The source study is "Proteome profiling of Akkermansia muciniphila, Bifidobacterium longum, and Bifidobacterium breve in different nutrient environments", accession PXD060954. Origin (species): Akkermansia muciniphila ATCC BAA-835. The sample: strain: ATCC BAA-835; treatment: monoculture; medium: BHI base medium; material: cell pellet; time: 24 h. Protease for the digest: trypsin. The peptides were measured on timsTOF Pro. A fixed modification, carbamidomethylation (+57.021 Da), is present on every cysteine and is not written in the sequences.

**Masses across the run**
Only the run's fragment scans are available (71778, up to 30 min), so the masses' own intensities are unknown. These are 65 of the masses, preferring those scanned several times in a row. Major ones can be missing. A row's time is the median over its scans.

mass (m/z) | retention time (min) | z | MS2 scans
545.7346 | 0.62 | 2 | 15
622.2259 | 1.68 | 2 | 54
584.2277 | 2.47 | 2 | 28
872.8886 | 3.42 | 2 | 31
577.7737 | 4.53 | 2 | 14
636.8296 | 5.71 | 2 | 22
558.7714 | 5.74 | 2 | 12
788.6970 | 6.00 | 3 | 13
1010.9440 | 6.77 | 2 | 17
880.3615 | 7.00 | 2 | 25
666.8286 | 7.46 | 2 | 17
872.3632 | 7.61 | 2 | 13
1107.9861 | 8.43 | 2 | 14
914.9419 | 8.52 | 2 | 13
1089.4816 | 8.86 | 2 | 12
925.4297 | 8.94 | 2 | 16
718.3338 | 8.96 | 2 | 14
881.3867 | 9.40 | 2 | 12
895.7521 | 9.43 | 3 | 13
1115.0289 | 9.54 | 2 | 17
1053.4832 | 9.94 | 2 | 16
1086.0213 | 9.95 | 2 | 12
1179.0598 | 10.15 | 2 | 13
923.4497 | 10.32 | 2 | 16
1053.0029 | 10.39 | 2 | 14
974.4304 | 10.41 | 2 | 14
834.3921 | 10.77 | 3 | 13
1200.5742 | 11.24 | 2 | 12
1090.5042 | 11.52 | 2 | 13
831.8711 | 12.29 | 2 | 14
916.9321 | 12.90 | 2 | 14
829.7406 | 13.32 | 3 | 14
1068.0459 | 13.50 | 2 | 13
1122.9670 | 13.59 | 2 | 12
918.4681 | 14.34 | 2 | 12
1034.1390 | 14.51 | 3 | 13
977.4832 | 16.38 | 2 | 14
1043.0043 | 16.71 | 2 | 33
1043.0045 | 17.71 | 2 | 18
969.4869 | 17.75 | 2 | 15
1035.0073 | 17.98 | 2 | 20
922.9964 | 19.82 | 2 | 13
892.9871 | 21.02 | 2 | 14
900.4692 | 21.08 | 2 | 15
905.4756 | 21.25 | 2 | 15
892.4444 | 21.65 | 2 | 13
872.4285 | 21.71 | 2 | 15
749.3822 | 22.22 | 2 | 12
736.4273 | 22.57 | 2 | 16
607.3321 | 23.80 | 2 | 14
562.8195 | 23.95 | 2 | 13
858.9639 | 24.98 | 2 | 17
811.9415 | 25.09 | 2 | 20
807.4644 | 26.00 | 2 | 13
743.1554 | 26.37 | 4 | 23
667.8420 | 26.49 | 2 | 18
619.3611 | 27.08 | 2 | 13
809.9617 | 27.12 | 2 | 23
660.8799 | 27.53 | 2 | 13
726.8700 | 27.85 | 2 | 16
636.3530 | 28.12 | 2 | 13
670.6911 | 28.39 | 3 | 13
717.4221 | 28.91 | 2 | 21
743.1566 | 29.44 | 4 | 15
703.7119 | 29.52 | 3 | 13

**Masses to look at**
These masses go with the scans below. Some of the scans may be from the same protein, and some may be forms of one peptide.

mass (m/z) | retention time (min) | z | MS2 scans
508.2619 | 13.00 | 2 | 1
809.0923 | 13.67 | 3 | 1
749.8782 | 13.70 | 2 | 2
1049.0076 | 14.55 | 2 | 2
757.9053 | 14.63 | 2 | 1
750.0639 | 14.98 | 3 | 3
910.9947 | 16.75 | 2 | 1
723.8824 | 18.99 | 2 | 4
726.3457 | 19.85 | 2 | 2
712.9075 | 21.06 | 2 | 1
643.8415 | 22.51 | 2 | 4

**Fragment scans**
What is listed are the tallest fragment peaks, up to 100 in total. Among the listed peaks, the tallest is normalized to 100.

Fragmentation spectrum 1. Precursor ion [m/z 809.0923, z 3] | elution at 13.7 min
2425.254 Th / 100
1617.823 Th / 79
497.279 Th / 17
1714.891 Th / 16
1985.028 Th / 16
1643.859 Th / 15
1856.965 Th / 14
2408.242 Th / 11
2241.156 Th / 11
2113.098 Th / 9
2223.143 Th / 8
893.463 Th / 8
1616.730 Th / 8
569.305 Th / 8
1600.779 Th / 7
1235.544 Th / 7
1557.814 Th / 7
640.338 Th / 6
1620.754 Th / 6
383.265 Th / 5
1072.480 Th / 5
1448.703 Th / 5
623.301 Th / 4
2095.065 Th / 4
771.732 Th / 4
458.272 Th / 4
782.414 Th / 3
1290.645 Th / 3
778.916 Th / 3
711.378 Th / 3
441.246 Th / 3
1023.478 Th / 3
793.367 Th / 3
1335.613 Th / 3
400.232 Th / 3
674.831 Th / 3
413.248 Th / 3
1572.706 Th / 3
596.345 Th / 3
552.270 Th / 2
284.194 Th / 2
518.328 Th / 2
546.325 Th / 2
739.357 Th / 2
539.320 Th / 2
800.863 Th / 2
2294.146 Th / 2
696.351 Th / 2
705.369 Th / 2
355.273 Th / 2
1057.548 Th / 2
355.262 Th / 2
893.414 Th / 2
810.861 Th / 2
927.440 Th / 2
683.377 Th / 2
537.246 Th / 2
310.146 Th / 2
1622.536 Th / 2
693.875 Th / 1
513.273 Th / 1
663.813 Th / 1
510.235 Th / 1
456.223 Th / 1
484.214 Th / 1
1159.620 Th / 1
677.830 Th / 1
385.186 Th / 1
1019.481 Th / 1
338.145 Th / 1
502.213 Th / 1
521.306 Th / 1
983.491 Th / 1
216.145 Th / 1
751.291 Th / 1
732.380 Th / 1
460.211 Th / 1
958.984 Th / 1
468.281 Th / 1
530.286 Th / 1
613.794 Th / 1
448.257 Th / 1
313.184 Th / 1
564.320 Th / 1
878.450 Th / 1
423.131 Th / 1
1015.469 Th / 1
Ion assignments: [(313.184, "b3"), (413.248, "a4"), (441.246, "b4"), (456.223, "int. AQQQ"), (552.270, "b5-NH3"), (569.305, "b5"), (640.338, "b6"), (683.377, "y13-NH3²⁺"), (711.378, "b7"), (778.916, "y15²⁺"), (782.414, "b8"), (893.463, "y18²⁺"), (1643.859, "y16"), (1714.891, "y17"), (1856.965, "y19"), (1985.028, "y20"), (2095.065, "y21-H2O"), (2113.098, "y21"), (2223.143, "y22-H2O"), (2241.156, "y22"), (2294.146, "y23-H2O"), (2425.254, "precursor")]
Ranking:
- LAQQQAAASSSSGLELERPASVPK: very likely, 90%
Looks chimeric with: VALVYGQM(ox)NEPPGAR/2 at m/z 809.40, with b3 284.194, b4 383.265, y4 400.232, y5 497.279, b5 546.325, y10 1072.480, y11 1235.544

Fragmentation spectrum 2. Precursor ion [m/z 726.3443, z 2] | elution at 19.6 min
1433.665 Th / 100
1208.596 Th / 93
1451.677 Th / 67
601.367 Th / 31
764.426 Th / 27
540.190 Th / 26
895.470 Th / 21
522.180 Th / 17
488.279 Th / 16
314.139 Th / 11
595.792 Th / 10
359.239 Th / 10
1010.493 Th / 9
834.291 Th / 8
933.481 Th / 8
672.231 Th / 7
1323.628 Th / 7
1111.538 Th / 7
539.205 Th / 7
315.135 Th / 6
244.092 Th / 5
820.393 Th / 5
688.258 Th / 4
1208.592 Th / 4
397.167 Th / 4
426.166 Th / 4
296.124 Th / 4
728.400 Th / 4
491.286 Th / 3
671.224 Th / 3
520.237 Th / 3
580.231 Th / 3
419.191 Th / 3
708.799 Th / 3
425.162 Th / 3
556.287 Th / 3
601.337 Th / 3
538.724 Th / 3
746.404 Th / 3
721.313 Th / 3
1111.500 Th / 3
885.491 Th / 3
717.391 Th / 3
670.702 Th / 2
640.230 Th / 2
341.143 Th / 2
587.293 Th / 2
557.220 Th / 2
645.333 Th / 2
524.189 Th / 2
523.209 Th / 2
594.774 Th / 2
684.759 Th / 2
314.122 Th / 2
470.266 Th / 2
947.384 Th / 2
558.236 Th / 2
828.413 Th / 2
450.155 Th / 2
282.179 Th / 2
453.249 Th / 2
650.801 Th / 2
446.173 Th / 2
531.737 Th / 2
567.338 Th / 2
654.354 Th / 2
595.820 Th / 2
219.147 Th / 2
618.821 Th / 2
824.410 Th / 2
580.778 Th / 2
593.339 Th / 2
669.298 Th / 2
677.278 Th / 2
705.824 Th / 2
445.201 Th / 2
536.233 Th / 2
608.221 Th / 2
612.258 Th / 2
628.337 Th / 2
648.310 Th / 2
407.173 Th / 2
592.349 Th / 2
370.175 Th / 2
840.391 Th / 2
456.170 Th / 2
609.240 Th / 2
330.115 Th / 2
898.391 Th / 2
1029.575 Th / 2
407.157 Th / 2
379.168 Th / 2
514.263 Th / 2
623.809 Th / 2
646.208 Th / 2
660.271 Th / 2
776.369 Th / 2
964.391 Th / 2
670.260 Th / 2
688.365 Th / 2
Ion assignments: [(244.092, "b2"), (341.143, "b3"), (359.239, "y3"), (425.162, "b4-NH3"), (470.266, "y4-H2O"), (488.279, "y4"), (539.205, "b5-H2O"), (540.190, "b5-NH3"), (557.220, "b5"), (595.792, "y10-H2O²⁺"), (601.367, "y5"), (671.224, "b6-NH3"), (688.258, "b6"), (764.426, "y6"), (834.291, "b7-NH3"), (895.470, "y7"), (947.384, "b8-NH3"), (964.391, "b8"), (1010.493, "y8"), (1111.538, "y9"), (1208.596, "y10"), (1323.628, "y11"), (1451.677, "precursor")]
Ranking:
- QDPTDMYLEALR: near certain, 99%

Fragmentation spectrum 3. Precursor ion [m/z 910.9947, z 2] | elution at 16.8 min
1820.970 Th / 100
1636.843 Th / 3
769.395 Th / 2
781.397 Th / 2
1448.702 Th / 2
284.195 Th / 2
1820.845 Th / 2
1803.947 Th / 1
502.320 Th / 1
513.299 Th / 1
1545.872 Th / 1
Ion assignments: [(284.195, "b3"), (502.320, "y4"), (513.299, "b6"), (769.395, "y14²⁺"), (781.397, "b15²⁺"), (1448.702, "b14"), (1636.843, "y15"), (1820.970, "precursor")]
Ranking:
- LAVASAGESVYRDELLK: very likely, 90%

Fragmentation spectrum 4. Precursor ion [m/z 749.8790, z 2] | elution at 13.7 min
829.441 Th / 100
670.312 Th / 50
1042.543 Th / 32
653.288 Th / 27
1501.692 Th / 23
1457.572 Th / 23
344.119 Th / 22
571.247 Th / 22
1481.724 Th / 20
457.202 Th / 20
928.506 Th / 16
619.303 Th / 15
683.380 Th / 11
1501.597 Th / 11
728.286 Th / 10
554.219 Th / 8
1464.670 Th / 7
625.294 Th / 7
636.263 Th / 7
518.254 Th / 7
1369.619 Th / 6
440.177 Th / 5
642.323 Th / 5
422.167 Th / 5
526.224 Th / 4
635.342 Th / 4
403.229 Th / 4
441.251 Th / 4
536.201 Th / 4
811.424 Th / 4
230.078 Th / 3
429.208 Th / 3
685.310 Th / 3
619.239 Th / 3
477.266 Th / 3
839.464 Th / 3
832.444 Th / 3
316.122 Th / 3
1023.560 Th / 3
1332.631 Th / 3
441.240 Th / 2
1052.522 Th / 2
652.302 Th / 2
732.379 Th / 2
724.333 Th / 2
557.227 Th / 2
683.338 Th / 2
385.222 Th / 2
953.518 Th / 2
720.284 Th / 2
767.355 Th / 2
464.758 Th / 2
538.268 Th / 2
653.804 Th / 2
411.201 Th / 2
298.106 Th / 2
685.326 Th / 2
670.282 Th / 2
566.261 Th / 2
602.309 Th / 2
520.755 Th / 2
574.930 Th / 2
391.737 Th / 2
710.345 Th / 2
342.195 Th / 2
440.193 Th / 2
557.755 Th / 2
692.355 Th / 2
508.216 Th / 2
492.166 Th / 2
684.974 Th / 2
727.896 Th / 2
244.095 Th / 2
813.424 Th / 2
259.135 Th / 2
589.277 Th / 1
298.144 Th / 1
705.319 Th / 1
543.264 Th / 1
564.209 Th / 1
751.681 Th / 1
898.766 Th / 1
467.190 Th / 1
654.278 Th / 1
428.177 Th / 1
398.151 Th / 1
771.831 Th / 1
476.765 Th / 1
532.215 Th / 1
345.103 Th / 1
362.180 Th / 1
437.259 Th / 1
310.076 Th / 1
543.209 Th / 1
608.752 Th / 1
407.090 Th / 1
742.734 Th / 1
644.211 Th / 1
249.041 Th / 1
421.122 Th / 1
Ion assignments: [(230.078, "b2"), (316.122, "a3"), (344.119, "b3"), (403.229, "y3"), (429.208, "a4"), (440.177, "b4-NH3"), (457.202, "b4"), (464.758, "y8²⁺"), (518.254, "y4"), (554.219, "b5-NH3"), (571.247, "b5"), (619.303, "y5"), (635.342, "y11²⁺"), (642.323, "a6"), (652.302, "b6-H2O"), (653.288, "b6-NH3"), (670.312, "b6"), (683.338, "int. PLTDQQ"), (692.355, "y12²⁺"), (732.379, "y6"), (767.355, "b7"), (811.424, "y7-H2O"), (829.441, "y7"), (928.506, "y8"), (1042.543, "y9")]
Ranking:
- DNNINVPLTDQQK: near certain, 99%

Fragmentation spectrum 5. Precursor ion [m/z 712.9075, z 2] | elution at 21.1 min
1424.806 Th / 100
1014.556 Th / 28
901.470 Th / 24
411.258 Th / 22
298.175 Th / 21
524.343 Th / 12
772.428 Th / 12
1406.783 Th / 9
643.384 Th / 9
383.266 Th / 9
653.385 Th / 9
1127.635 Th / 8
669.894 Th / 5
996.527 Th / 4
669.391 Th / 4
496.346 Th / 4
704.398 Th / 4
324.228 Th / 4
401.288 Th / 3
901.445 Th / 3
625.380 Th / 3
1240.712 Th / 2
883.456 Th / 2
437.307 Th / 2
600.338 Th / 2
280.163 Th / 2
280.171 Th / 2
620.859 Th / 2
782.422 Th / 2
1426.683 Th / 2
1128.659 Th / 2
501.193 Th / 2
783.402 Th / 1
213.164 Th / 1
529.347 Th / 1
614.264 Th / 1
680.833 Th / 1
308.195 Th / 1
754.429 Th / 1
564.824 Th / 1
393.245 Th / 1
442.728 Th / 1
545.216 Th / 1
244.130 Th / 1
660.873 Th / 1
Ion assignments: [(280.163, "b3-H2O"), (298.175, "b3"), (324.228, "int. PLL"), (383.266, "a4"), (393.245, "b4-H2O"), (401.288, "y3"), (411.258, "b4"), (437.307, "int. PLLL"), (442.728, "y7-NH3²⁺"), (496.346, "a5"), (501.193, "int. EENQ"), (524.343, "b5"), (529.347, "y4"), (620.859, "y10²⁺"), (643.384, "y5"), (653.385, "b6"), (660.873, "y11-NH3²⁺"), (669.391, "y11²⁺"), (669.894, "y11²⁺ 13C"), (704.398, "precursor-NH3²⁺"), (754.429, "a7"), (772.428, "y6"), (782.422, "b7"), (883.456, "y7-H2O"), (901.470, "y7"), (1014.556, "y8"), (1127.635, "y9"), (1240.712, "y10"), (1424.806, "precursor")]
Ranking:
- SPLLLEENQLLR: near certain, 99%

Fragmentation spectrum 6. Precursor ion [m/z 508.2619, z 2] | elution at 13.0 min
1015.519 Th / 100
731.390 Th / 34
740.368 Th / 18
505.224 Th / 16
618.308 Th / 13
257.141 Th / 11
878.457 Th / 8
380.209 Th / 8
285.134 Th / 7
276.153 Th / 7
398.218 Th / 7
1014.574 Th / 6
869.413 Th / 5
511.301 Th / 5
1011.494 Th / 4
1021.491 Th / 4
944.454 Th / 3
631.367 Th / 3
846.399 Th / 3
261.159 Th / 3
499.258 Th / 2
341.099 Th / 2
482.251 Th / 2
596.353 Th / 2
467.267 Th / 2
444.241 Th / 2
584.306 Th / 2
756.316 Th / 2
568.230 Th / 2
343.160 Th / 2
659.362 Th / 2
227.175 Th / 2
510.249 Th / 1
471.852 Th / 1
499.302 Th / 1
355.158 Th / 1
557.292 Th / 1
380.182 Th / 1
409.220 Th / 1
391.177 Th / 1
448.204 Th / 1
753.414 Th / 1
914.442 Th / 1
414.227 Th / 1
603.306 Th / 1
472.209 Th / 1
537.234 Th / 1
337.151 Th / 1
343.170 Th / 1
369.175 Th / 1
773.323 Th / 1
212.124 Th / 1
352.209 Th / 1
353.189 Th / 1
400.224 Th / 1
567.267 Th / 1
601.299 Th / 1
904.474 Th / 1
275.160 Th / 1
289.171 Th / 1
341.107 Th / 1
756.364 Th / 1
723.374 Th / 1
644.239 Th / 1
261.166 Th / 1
Ion assignments: [(227.175, "int. LL"), (257.141, "a2"), (261.159, "int. FL"), (276.153, "y2"), (285.134, "b2"), (343.160, "int. LGGD"), (380.209, "b3-H2O"), (391.177, "y3"), (398.218, "b3"), (448.204, "y4"), (499.258, "precursor-H2O²⁺"), (505.224, "y5"), (511.301, "b4"), (618.308, "y6"), (731.390, "y7"), (740.368, "b7"), (869.413, "b8"), (878.457, "y8"), (1015.519, "precursor")]
Ranking:
- HFLLGGDEK: near certain, 99%

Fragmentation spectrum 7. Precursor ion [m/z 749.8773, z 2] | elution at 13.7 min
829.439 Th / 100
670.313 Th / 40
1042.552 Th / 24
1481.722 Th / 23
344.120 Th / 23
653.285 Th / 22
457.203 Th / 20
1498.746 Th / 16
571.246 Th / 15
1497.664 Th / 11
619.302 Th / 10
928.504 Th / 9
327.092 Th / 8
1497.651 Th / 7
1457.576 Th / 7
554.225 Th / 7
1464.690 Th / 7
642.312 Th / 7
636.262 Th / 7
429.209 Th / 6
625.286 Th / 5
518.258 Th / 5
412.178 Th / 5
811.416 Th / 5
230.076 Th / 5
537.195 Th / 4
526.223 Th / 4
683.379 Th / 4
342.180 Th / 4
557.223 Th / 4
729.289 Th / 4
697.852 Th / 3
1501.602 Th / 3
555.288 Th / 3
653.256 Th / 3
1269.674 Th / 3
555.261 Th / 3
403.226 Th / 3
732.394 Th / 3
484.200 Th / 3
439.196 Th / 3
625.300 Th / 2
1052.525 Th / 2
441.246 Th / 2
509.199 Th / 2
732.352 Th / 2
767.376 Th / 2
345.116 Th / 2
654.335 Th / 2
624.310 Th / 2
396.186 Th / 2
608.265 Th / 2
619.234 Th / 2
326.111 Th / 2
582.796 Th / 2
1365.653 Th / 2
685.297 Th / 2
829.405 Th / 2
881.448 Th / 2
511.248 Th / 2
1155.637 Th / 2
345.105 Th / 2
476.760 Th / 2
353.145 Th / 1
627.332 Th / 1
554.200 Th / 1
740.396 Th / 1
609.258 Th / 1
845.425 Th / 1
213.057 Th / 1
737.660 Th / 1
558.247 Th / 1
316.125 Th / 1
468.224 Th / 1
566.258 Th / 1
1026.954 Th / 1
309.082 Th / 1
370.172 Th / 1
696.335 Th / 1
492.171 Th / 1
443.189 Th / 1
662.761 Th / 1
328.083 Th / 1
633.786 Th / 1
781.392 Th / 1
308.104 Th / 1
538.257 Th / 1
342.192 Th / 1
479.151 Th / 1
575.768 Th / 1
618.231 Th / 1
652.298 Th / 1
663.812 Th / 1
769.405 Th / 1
The same precursor as scan 4 and at about the same time. Recurring here: scan 4's b6, y3, y4, y5, y6, y7, y8 and y9.
Ion assignments: [(230.076, "b2"), (316.125, "a3"), (326.111, "b3-H2O"), (327.092, "b3-NH3"), (344.120, "b3"), (403.226, "y3"), (429.209, "a4"), (439.196, "b4-H2O"), (441.246, "int. NINV"), (457.203, "b4"), (518.258, "y4"), (554.225, "b5-NH3"), (571.246, "b5"), (619.302, "y5"), (652.298, "b6-H2O"), (653.285, "b6-NH3"), (670.313, "b6"), (732.394, "y6"), (767.376, "b7"), (811.416, "y7-H2O"), (829.439, "y7"), (928.504, "y8"), (1042.552, "y9"), (1155.637, "y10"), (1269.674, "y11"), (1498.746, "precursor")]
Ranking:
- DNNINVPLTDQQK: near certain, 99%

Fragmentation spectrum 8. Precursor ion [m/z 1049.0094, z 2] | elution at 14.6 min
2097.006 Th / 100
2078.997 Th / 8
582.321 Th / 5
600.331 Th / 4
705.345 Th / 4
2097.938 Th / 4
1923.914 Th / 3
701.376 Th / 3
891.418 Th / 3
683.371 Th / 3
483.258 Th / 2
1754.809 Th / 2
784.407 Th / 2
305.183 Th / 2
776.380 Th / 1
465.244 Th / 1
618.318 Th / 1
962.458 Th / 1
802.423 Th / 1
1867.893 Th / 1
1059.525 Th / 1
Ion assignments: [(705.345, "y12-H2O²⁺"), (1059.525, "y9"), (2097.006, "precursor")]
Ranking:
- (ac)-TIPDNSDRPGARIPCETR: toss-up, 55%
- anything else: toss-up, 45%

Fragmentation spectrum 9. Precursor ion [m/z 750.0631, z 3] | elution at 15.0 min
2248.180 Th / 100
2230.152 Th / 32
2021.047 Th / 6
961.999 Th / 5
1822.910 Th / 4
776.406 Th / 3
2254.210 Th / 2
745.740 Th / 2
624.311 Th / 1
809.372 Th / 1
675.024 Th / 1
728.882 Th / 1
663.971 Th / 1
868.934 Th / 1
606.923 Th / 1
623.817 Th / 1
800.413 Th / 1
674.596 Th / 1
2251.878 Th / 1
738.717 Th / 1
Ion assignments: [(776.406, "y7"), (1822.910, "y16"), (2021.047, "y18"), (2248.180, "precursor")]
Ranking:
- QVVVSHRPETEPISLAAQMR: toss-up, 60%
- anything else: toss-up, 40%

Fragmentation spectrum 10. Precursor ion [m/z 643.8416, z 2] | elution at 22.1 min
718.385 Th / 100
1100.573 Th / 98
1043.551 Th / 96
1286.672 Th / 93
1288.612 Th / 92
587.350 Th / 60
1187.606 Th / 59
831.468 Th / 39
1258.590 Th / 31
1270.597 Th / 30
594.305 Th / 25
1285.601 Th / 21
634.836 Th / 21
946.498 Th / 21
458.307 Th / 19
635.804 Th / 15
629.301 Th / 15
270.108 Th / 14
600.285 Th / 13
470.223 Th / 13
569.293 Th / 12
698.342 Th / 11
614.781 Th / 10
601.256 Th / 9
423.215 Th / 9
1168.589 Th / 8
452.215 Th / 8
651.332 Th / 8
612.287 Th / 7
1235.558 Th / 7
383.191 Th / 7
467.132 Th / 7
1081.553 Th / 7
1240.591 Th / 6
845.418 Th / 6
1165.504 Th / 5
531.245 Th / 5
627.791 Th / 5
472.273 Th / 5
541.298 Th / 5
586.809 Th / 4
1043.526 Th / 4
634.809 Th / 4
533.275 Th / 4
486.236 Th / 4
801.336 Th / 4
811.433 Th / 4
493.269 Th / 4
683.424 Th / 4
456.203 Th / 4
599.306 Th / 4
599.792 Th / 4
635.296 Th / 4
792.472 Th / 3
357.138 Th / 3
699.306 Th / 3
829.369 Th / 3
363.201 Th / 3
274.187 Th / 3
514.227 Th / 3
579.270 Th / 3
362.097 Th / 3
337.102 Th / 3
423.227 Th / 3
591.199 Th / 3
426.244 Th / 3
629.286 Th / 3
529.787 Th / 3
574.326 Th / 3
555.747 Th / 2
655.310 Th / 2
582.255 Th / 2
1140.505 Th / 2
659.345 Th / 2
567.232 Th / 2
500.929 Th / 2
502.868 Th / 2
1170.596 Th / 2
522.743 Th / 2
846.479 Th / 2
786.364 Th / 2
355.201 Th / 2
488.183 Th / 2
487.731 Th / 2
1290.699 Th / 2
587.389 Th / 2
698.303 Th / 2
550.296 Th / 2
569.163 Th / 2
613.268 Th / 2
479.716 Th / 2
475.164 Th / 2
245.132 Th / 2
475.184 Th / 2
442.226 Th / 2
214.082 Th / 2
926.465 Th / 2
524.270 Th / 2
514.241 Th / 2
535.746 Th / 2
Ion assignments: [(245.132, "int. LM"), (270.108, "int. GPD"), (274.187, "y2"), (357.138, "int. SGPD"), (383.191, "int. GPDL"), (456.203, "b5"), (458.307, "y4"), (541.298, "a6"), (569.293, "b6"), (587.350, "y5"), (594.305, "y11²⁺"), (634.836, "precursor-H2O²⁺"), (718.385, "y6"), (829.369, "b8"), (831.468, "y7"), (946.498, "y8"), (1043.551, "y9"), (1100.573, "y10"), (1187.606, "y11"), (1286.672, "precursor")]
Ranking:
- VSGPDLMEALVR: near certain, 99%

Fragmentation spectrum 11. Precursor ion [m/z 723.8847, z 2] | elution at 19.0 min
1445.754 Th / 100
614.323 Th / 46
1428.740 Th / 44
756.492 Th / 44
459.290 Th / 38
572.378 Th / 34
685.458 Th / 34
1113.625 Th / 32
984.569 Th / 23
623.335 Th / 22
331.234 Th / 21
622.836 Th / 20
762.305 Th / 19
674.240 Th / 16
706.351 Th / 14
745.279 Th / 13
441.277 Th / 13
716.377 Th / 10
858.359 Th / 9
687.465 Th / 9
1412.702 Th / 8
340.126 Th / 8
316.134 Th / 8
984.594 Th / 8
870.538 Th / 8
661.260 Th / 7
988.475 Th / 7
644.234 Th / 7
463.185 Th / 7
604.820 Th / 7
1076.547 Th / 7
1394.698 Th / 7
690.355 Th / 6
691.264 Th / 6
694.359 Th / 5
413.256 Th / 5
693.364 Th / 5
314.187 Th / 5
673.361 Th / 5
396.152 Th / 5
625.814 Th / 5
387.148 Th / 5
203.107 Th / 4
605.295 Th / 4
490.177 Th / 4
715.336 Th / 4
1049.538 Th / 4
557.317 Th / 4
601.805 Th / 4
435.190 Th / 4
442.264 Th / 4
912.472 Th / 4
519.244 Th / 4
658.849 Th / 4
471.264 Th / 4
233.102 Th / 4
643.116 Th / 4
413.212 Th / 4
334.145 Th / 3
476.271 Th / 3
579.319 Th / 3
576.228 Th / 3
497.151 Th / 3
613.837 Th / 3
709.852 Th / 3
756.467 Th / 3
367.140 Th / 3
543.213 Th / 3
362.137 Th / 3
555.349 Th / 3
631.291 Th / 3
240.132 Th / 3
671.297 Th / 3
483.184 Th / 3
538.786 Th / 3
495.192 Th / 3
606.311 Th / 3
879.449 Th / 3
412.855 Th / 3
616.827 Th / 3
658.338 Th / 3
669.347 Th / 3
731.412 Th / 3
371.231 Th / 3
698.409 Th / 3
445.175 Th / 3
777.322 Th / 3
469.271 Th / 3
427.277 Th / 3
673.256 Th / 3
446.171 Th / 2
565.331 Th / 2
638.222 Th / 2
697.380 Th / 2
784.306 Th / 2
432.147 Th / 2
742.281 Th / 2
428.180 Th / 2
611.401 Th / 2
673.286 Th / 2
Ion assignments: [(316.134, "b3-H2O"), (331.234, "y3"), (334.145, "b3"), (362.137, "int. TME"), (413.212, "int. NNAL"), (435.190, "a4"), (442.264, "y4-NH3"), (445.175, "b4-H2O"), (459.290, "y4"), (463.185, "b4"), (555.349, "y5-NH3"), (557.317, "y10²⁺"), (572.378, "y5"), (613.837, "y11-H2O²⁺"), (614.323, "y11-NH3²⁺"), (622.836, "y11²⁺"), (623.335, "y11²⁺ 13C"), (673.256, "b6-H2O"), (673.361, "y12²⁺"), (674.240, "b6-NH3"), (685.458, "y6"), (691.264, "b6"), (745.279, "b7-NH3"), (756.492, "y7"), (762.305, "b7"), (858.359, "b8-NH3"), (870.538, "y8"), (984.594, "y9"), (988.475, "b9"), (1113.625, "y10")]
Ranking:
- TTMENNALIQALK: near certain, 99%

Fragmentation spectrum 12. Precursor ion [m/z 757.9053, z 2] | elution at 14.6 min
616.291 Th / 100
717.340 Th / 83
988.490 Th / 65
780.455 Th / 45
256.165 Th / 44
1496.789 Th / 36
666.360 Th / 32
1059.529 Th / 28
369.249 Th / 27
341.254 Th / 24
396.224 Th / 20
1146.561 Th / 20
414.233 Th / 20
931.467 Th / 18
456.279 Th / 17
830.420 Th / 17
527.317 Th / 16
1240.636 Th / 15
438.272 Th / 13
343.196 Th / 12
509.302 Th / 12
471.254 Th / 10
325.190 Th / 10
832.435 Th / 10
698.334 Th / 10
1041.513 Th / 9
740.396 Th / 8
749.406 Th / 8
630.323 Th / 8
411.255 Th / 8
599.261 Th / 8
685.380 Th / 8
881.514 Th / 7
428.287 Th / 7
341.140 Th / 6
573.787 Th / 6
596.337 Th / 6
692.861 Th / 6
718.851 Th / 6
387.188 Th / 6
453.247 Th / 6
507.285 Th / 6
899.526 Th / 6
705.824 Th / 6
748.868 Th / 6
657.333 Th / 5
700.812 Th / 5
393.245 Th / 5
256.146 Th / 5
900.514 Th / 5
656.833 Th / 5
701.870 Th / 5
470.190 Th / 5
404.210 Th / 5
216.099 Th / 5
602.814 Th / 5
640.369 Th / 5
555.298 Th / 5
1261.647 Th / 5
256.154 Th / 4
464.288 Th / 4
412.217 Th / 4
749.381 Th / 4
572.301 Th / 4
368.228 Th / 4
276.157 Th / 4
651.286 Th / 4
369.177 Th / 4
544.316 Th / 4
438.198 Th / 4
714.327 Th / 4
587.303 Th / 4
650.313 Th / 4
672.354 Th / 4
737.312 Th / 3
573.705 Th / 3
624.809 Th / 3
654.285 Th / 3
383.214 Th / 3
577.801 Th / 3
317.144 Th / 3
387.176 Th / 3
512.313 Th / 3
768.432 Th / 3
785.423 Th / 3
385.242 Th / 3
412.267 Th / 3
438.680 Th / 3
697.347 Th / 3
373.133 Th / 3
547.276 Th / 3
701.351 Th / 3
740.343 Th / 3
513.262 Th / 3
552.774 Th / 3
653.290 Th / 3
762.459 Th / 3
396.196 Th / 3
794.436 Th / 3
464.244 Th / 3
Ion assignments: [(216.099, "int. SAG"), (256.165, "b3"), (276.157, "y2"), (317.144, "int. SAGT"), (341.254, "a4"), (343.196, "int. AAIS"), (369.249, "b4"), (373.133, "int. DQE"), (387.188, "y3-NH3"), (404.210, "y3"), (428.287, "a5"), (438.272, "b5-H2O"), (456.279, "b5"), (509.302, "b6-H2O"), (527.317, "b6"), (573.787, "y11²⁺"), (599.261, "y5-NH3"), (616.291, "y5"), (630.323, "y12²⁺"), (656.833, "y13-H2O²⁺"), (657.333, "y13-NH3²⁺"), (685.380, "b8"), (717.340, "y6"), (780.455, "b9-H2O"), (830.420, "y7"), (881.514, "b10-H2O"), (899.526, "b10"), (931.467, "y8"), (988.490, "y9"), (1041.513, "y10-H2O"), (1059.529, "y10"), (1146.561, "y11")]
Ranking:
- LAAISAGTITPDQEK: near certain, 99%

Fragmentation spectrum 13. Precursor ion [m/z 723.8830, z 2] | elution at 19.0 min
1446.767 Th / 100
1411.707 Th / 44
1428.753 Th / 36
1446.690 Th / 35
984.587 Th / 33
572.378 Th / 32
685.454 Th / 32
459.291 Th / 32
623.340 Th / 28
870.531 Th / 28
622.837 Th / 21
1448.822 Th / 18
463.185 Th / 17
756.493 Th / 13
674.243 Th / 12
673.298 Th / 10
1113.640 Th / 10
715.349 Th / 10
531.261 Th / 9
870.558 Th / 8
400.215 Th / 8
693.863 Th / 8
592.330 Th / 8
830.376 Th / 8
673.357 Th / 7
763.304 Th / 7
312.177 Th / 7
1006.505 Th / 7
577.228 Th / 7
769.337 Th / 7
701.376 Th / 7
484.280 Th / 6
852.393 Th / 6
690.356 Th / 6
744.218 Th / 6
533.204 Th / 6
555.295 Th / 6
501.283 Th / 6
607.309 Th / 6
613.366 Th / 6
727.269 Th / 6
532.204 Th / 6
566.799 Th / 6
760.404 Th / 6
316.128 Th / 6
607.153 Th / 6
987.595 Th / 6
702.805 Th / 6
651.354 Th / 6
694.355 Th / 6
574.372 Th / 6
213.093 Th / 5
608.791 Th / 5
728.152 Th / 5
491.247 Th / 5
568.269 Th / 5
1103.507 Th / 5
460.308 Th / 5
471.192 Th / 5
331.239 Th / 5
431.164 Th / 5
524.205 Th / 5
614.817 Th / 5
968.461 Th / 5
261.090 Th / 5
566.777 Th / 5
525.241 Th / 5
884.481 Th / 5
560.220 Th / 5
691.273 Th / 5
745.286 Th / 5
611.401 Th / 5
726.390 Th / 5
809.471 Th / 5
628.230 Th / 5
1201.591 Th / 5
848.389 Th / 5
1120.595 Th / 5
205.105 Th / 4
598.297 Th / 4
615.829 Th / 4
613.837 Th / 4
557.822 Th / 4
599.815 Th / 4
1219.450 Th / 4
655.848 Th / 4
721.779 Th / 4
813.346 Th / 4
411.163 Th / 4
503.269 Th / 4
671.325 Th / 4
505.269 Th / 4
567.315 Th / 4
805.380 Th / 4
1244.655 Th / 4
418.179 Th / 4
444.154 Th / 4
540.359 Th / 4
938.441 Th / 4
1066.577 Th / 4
Same precursor as scan 11 and at about the same time. Recurring here: scan 11's y5, y6, y7, y8, y9, y10, y11²⁺ and y12²⁺.
Ion assignments: [(316.128, "b3-H2O"), (331.239, "y3"), (459.291, "y4"), (463.185, "b4"), (484.280, "y9-NH3²⁺"), (572.378, "y5"), (577.228, "b5"), (613.837, "y11-H2O²⁺"), (622.837, "y11²⁺"), (623.340, "y11²⁺ 13C"), (673.357, "y12²⁺"), (674.243, "b6-NH3"), (685.454, "y6"), (691.273, "b6"), (745.286, "b7-NH3"), (756.493, "y7"), (870.531, "y8"), (984.587, "y9"), (1113.640, "y10"), (1244.655, "y11"), (1446.767, "precursor")]
Ranking:
- TTMENNALIQALK: near certain, 99%

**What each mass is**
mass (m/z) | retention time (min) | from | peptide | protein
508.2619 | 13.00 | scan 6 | HFLLGGDEK | Glycosyltransferase (A0AAP8T8Q1)
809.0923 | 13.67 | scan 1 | LAQQQAAASSSSGLELERPASVPK | Tetratricopeptide TPR_2 repeat protein (B2UNP0)
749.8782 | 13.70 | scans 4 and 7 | DNNINVPLTDQQK | Tetratricopeptide TPR_2 repeat protein (B2UNP0)
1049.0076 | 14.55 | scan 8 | (ac)-TIPDNSDRPGARIPCETR (uncertain) | Glycosyltransferase (A0AAP8T8Q1), if the peptide is right
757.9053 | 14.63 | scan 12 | LAAISAGTITPDQEK | Tetratricopeptide TPR_2 repeat protein (B2UNP0)
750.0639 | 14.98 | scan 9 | QVVVSHRPETEPISLAAQMR (uncertain) | Tetratricopeptide TPR_2 repeat protein (B2UNP0), if the peptide is right
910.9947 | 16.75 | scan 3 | LAVASAGESVYRDELLK | Tetratricopeptide TPR_2 repeat protein (B2UNP0)
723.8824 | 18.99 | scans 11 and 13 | TTMENNALIQALK | Tetratricopeptide TPR_2 repeat protein (B2UNP0)
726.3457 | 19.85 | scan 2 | QDPTDMYLEALR | Tetratricopeptide TPR_2 repeat protein (B2UNP0)
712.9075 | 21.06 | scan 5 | SPLLLEENQLLR | Tetratricopeptide TPR_2 repeat protein (B2UNP0)
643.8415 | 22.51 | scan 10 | VSGPDLMEALVR | Glycosyltransferase (A0AAP8T8Q1)

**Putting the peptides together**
- Scans 1, 2, 3, 4, 5, 7, 11, 12 and 13: 7 peptides of Tetratricopeptide TPR_2 repeat protein (Amuc_1943, B2UNP0). These scans cover residues 41-52, 112-135, 194-206, 219-235, 416-427, 490-502 and 585-599 of its 917 residues. Scan 9 may belong here too.
- Scans 6 and 10: 2 peptides of Glycosyltransferase (CXU09_10575, A0AAP8T8Q1). These scans cover residues 103-114 and 124-132 of its 264 residues. Scan 8 may belong here too.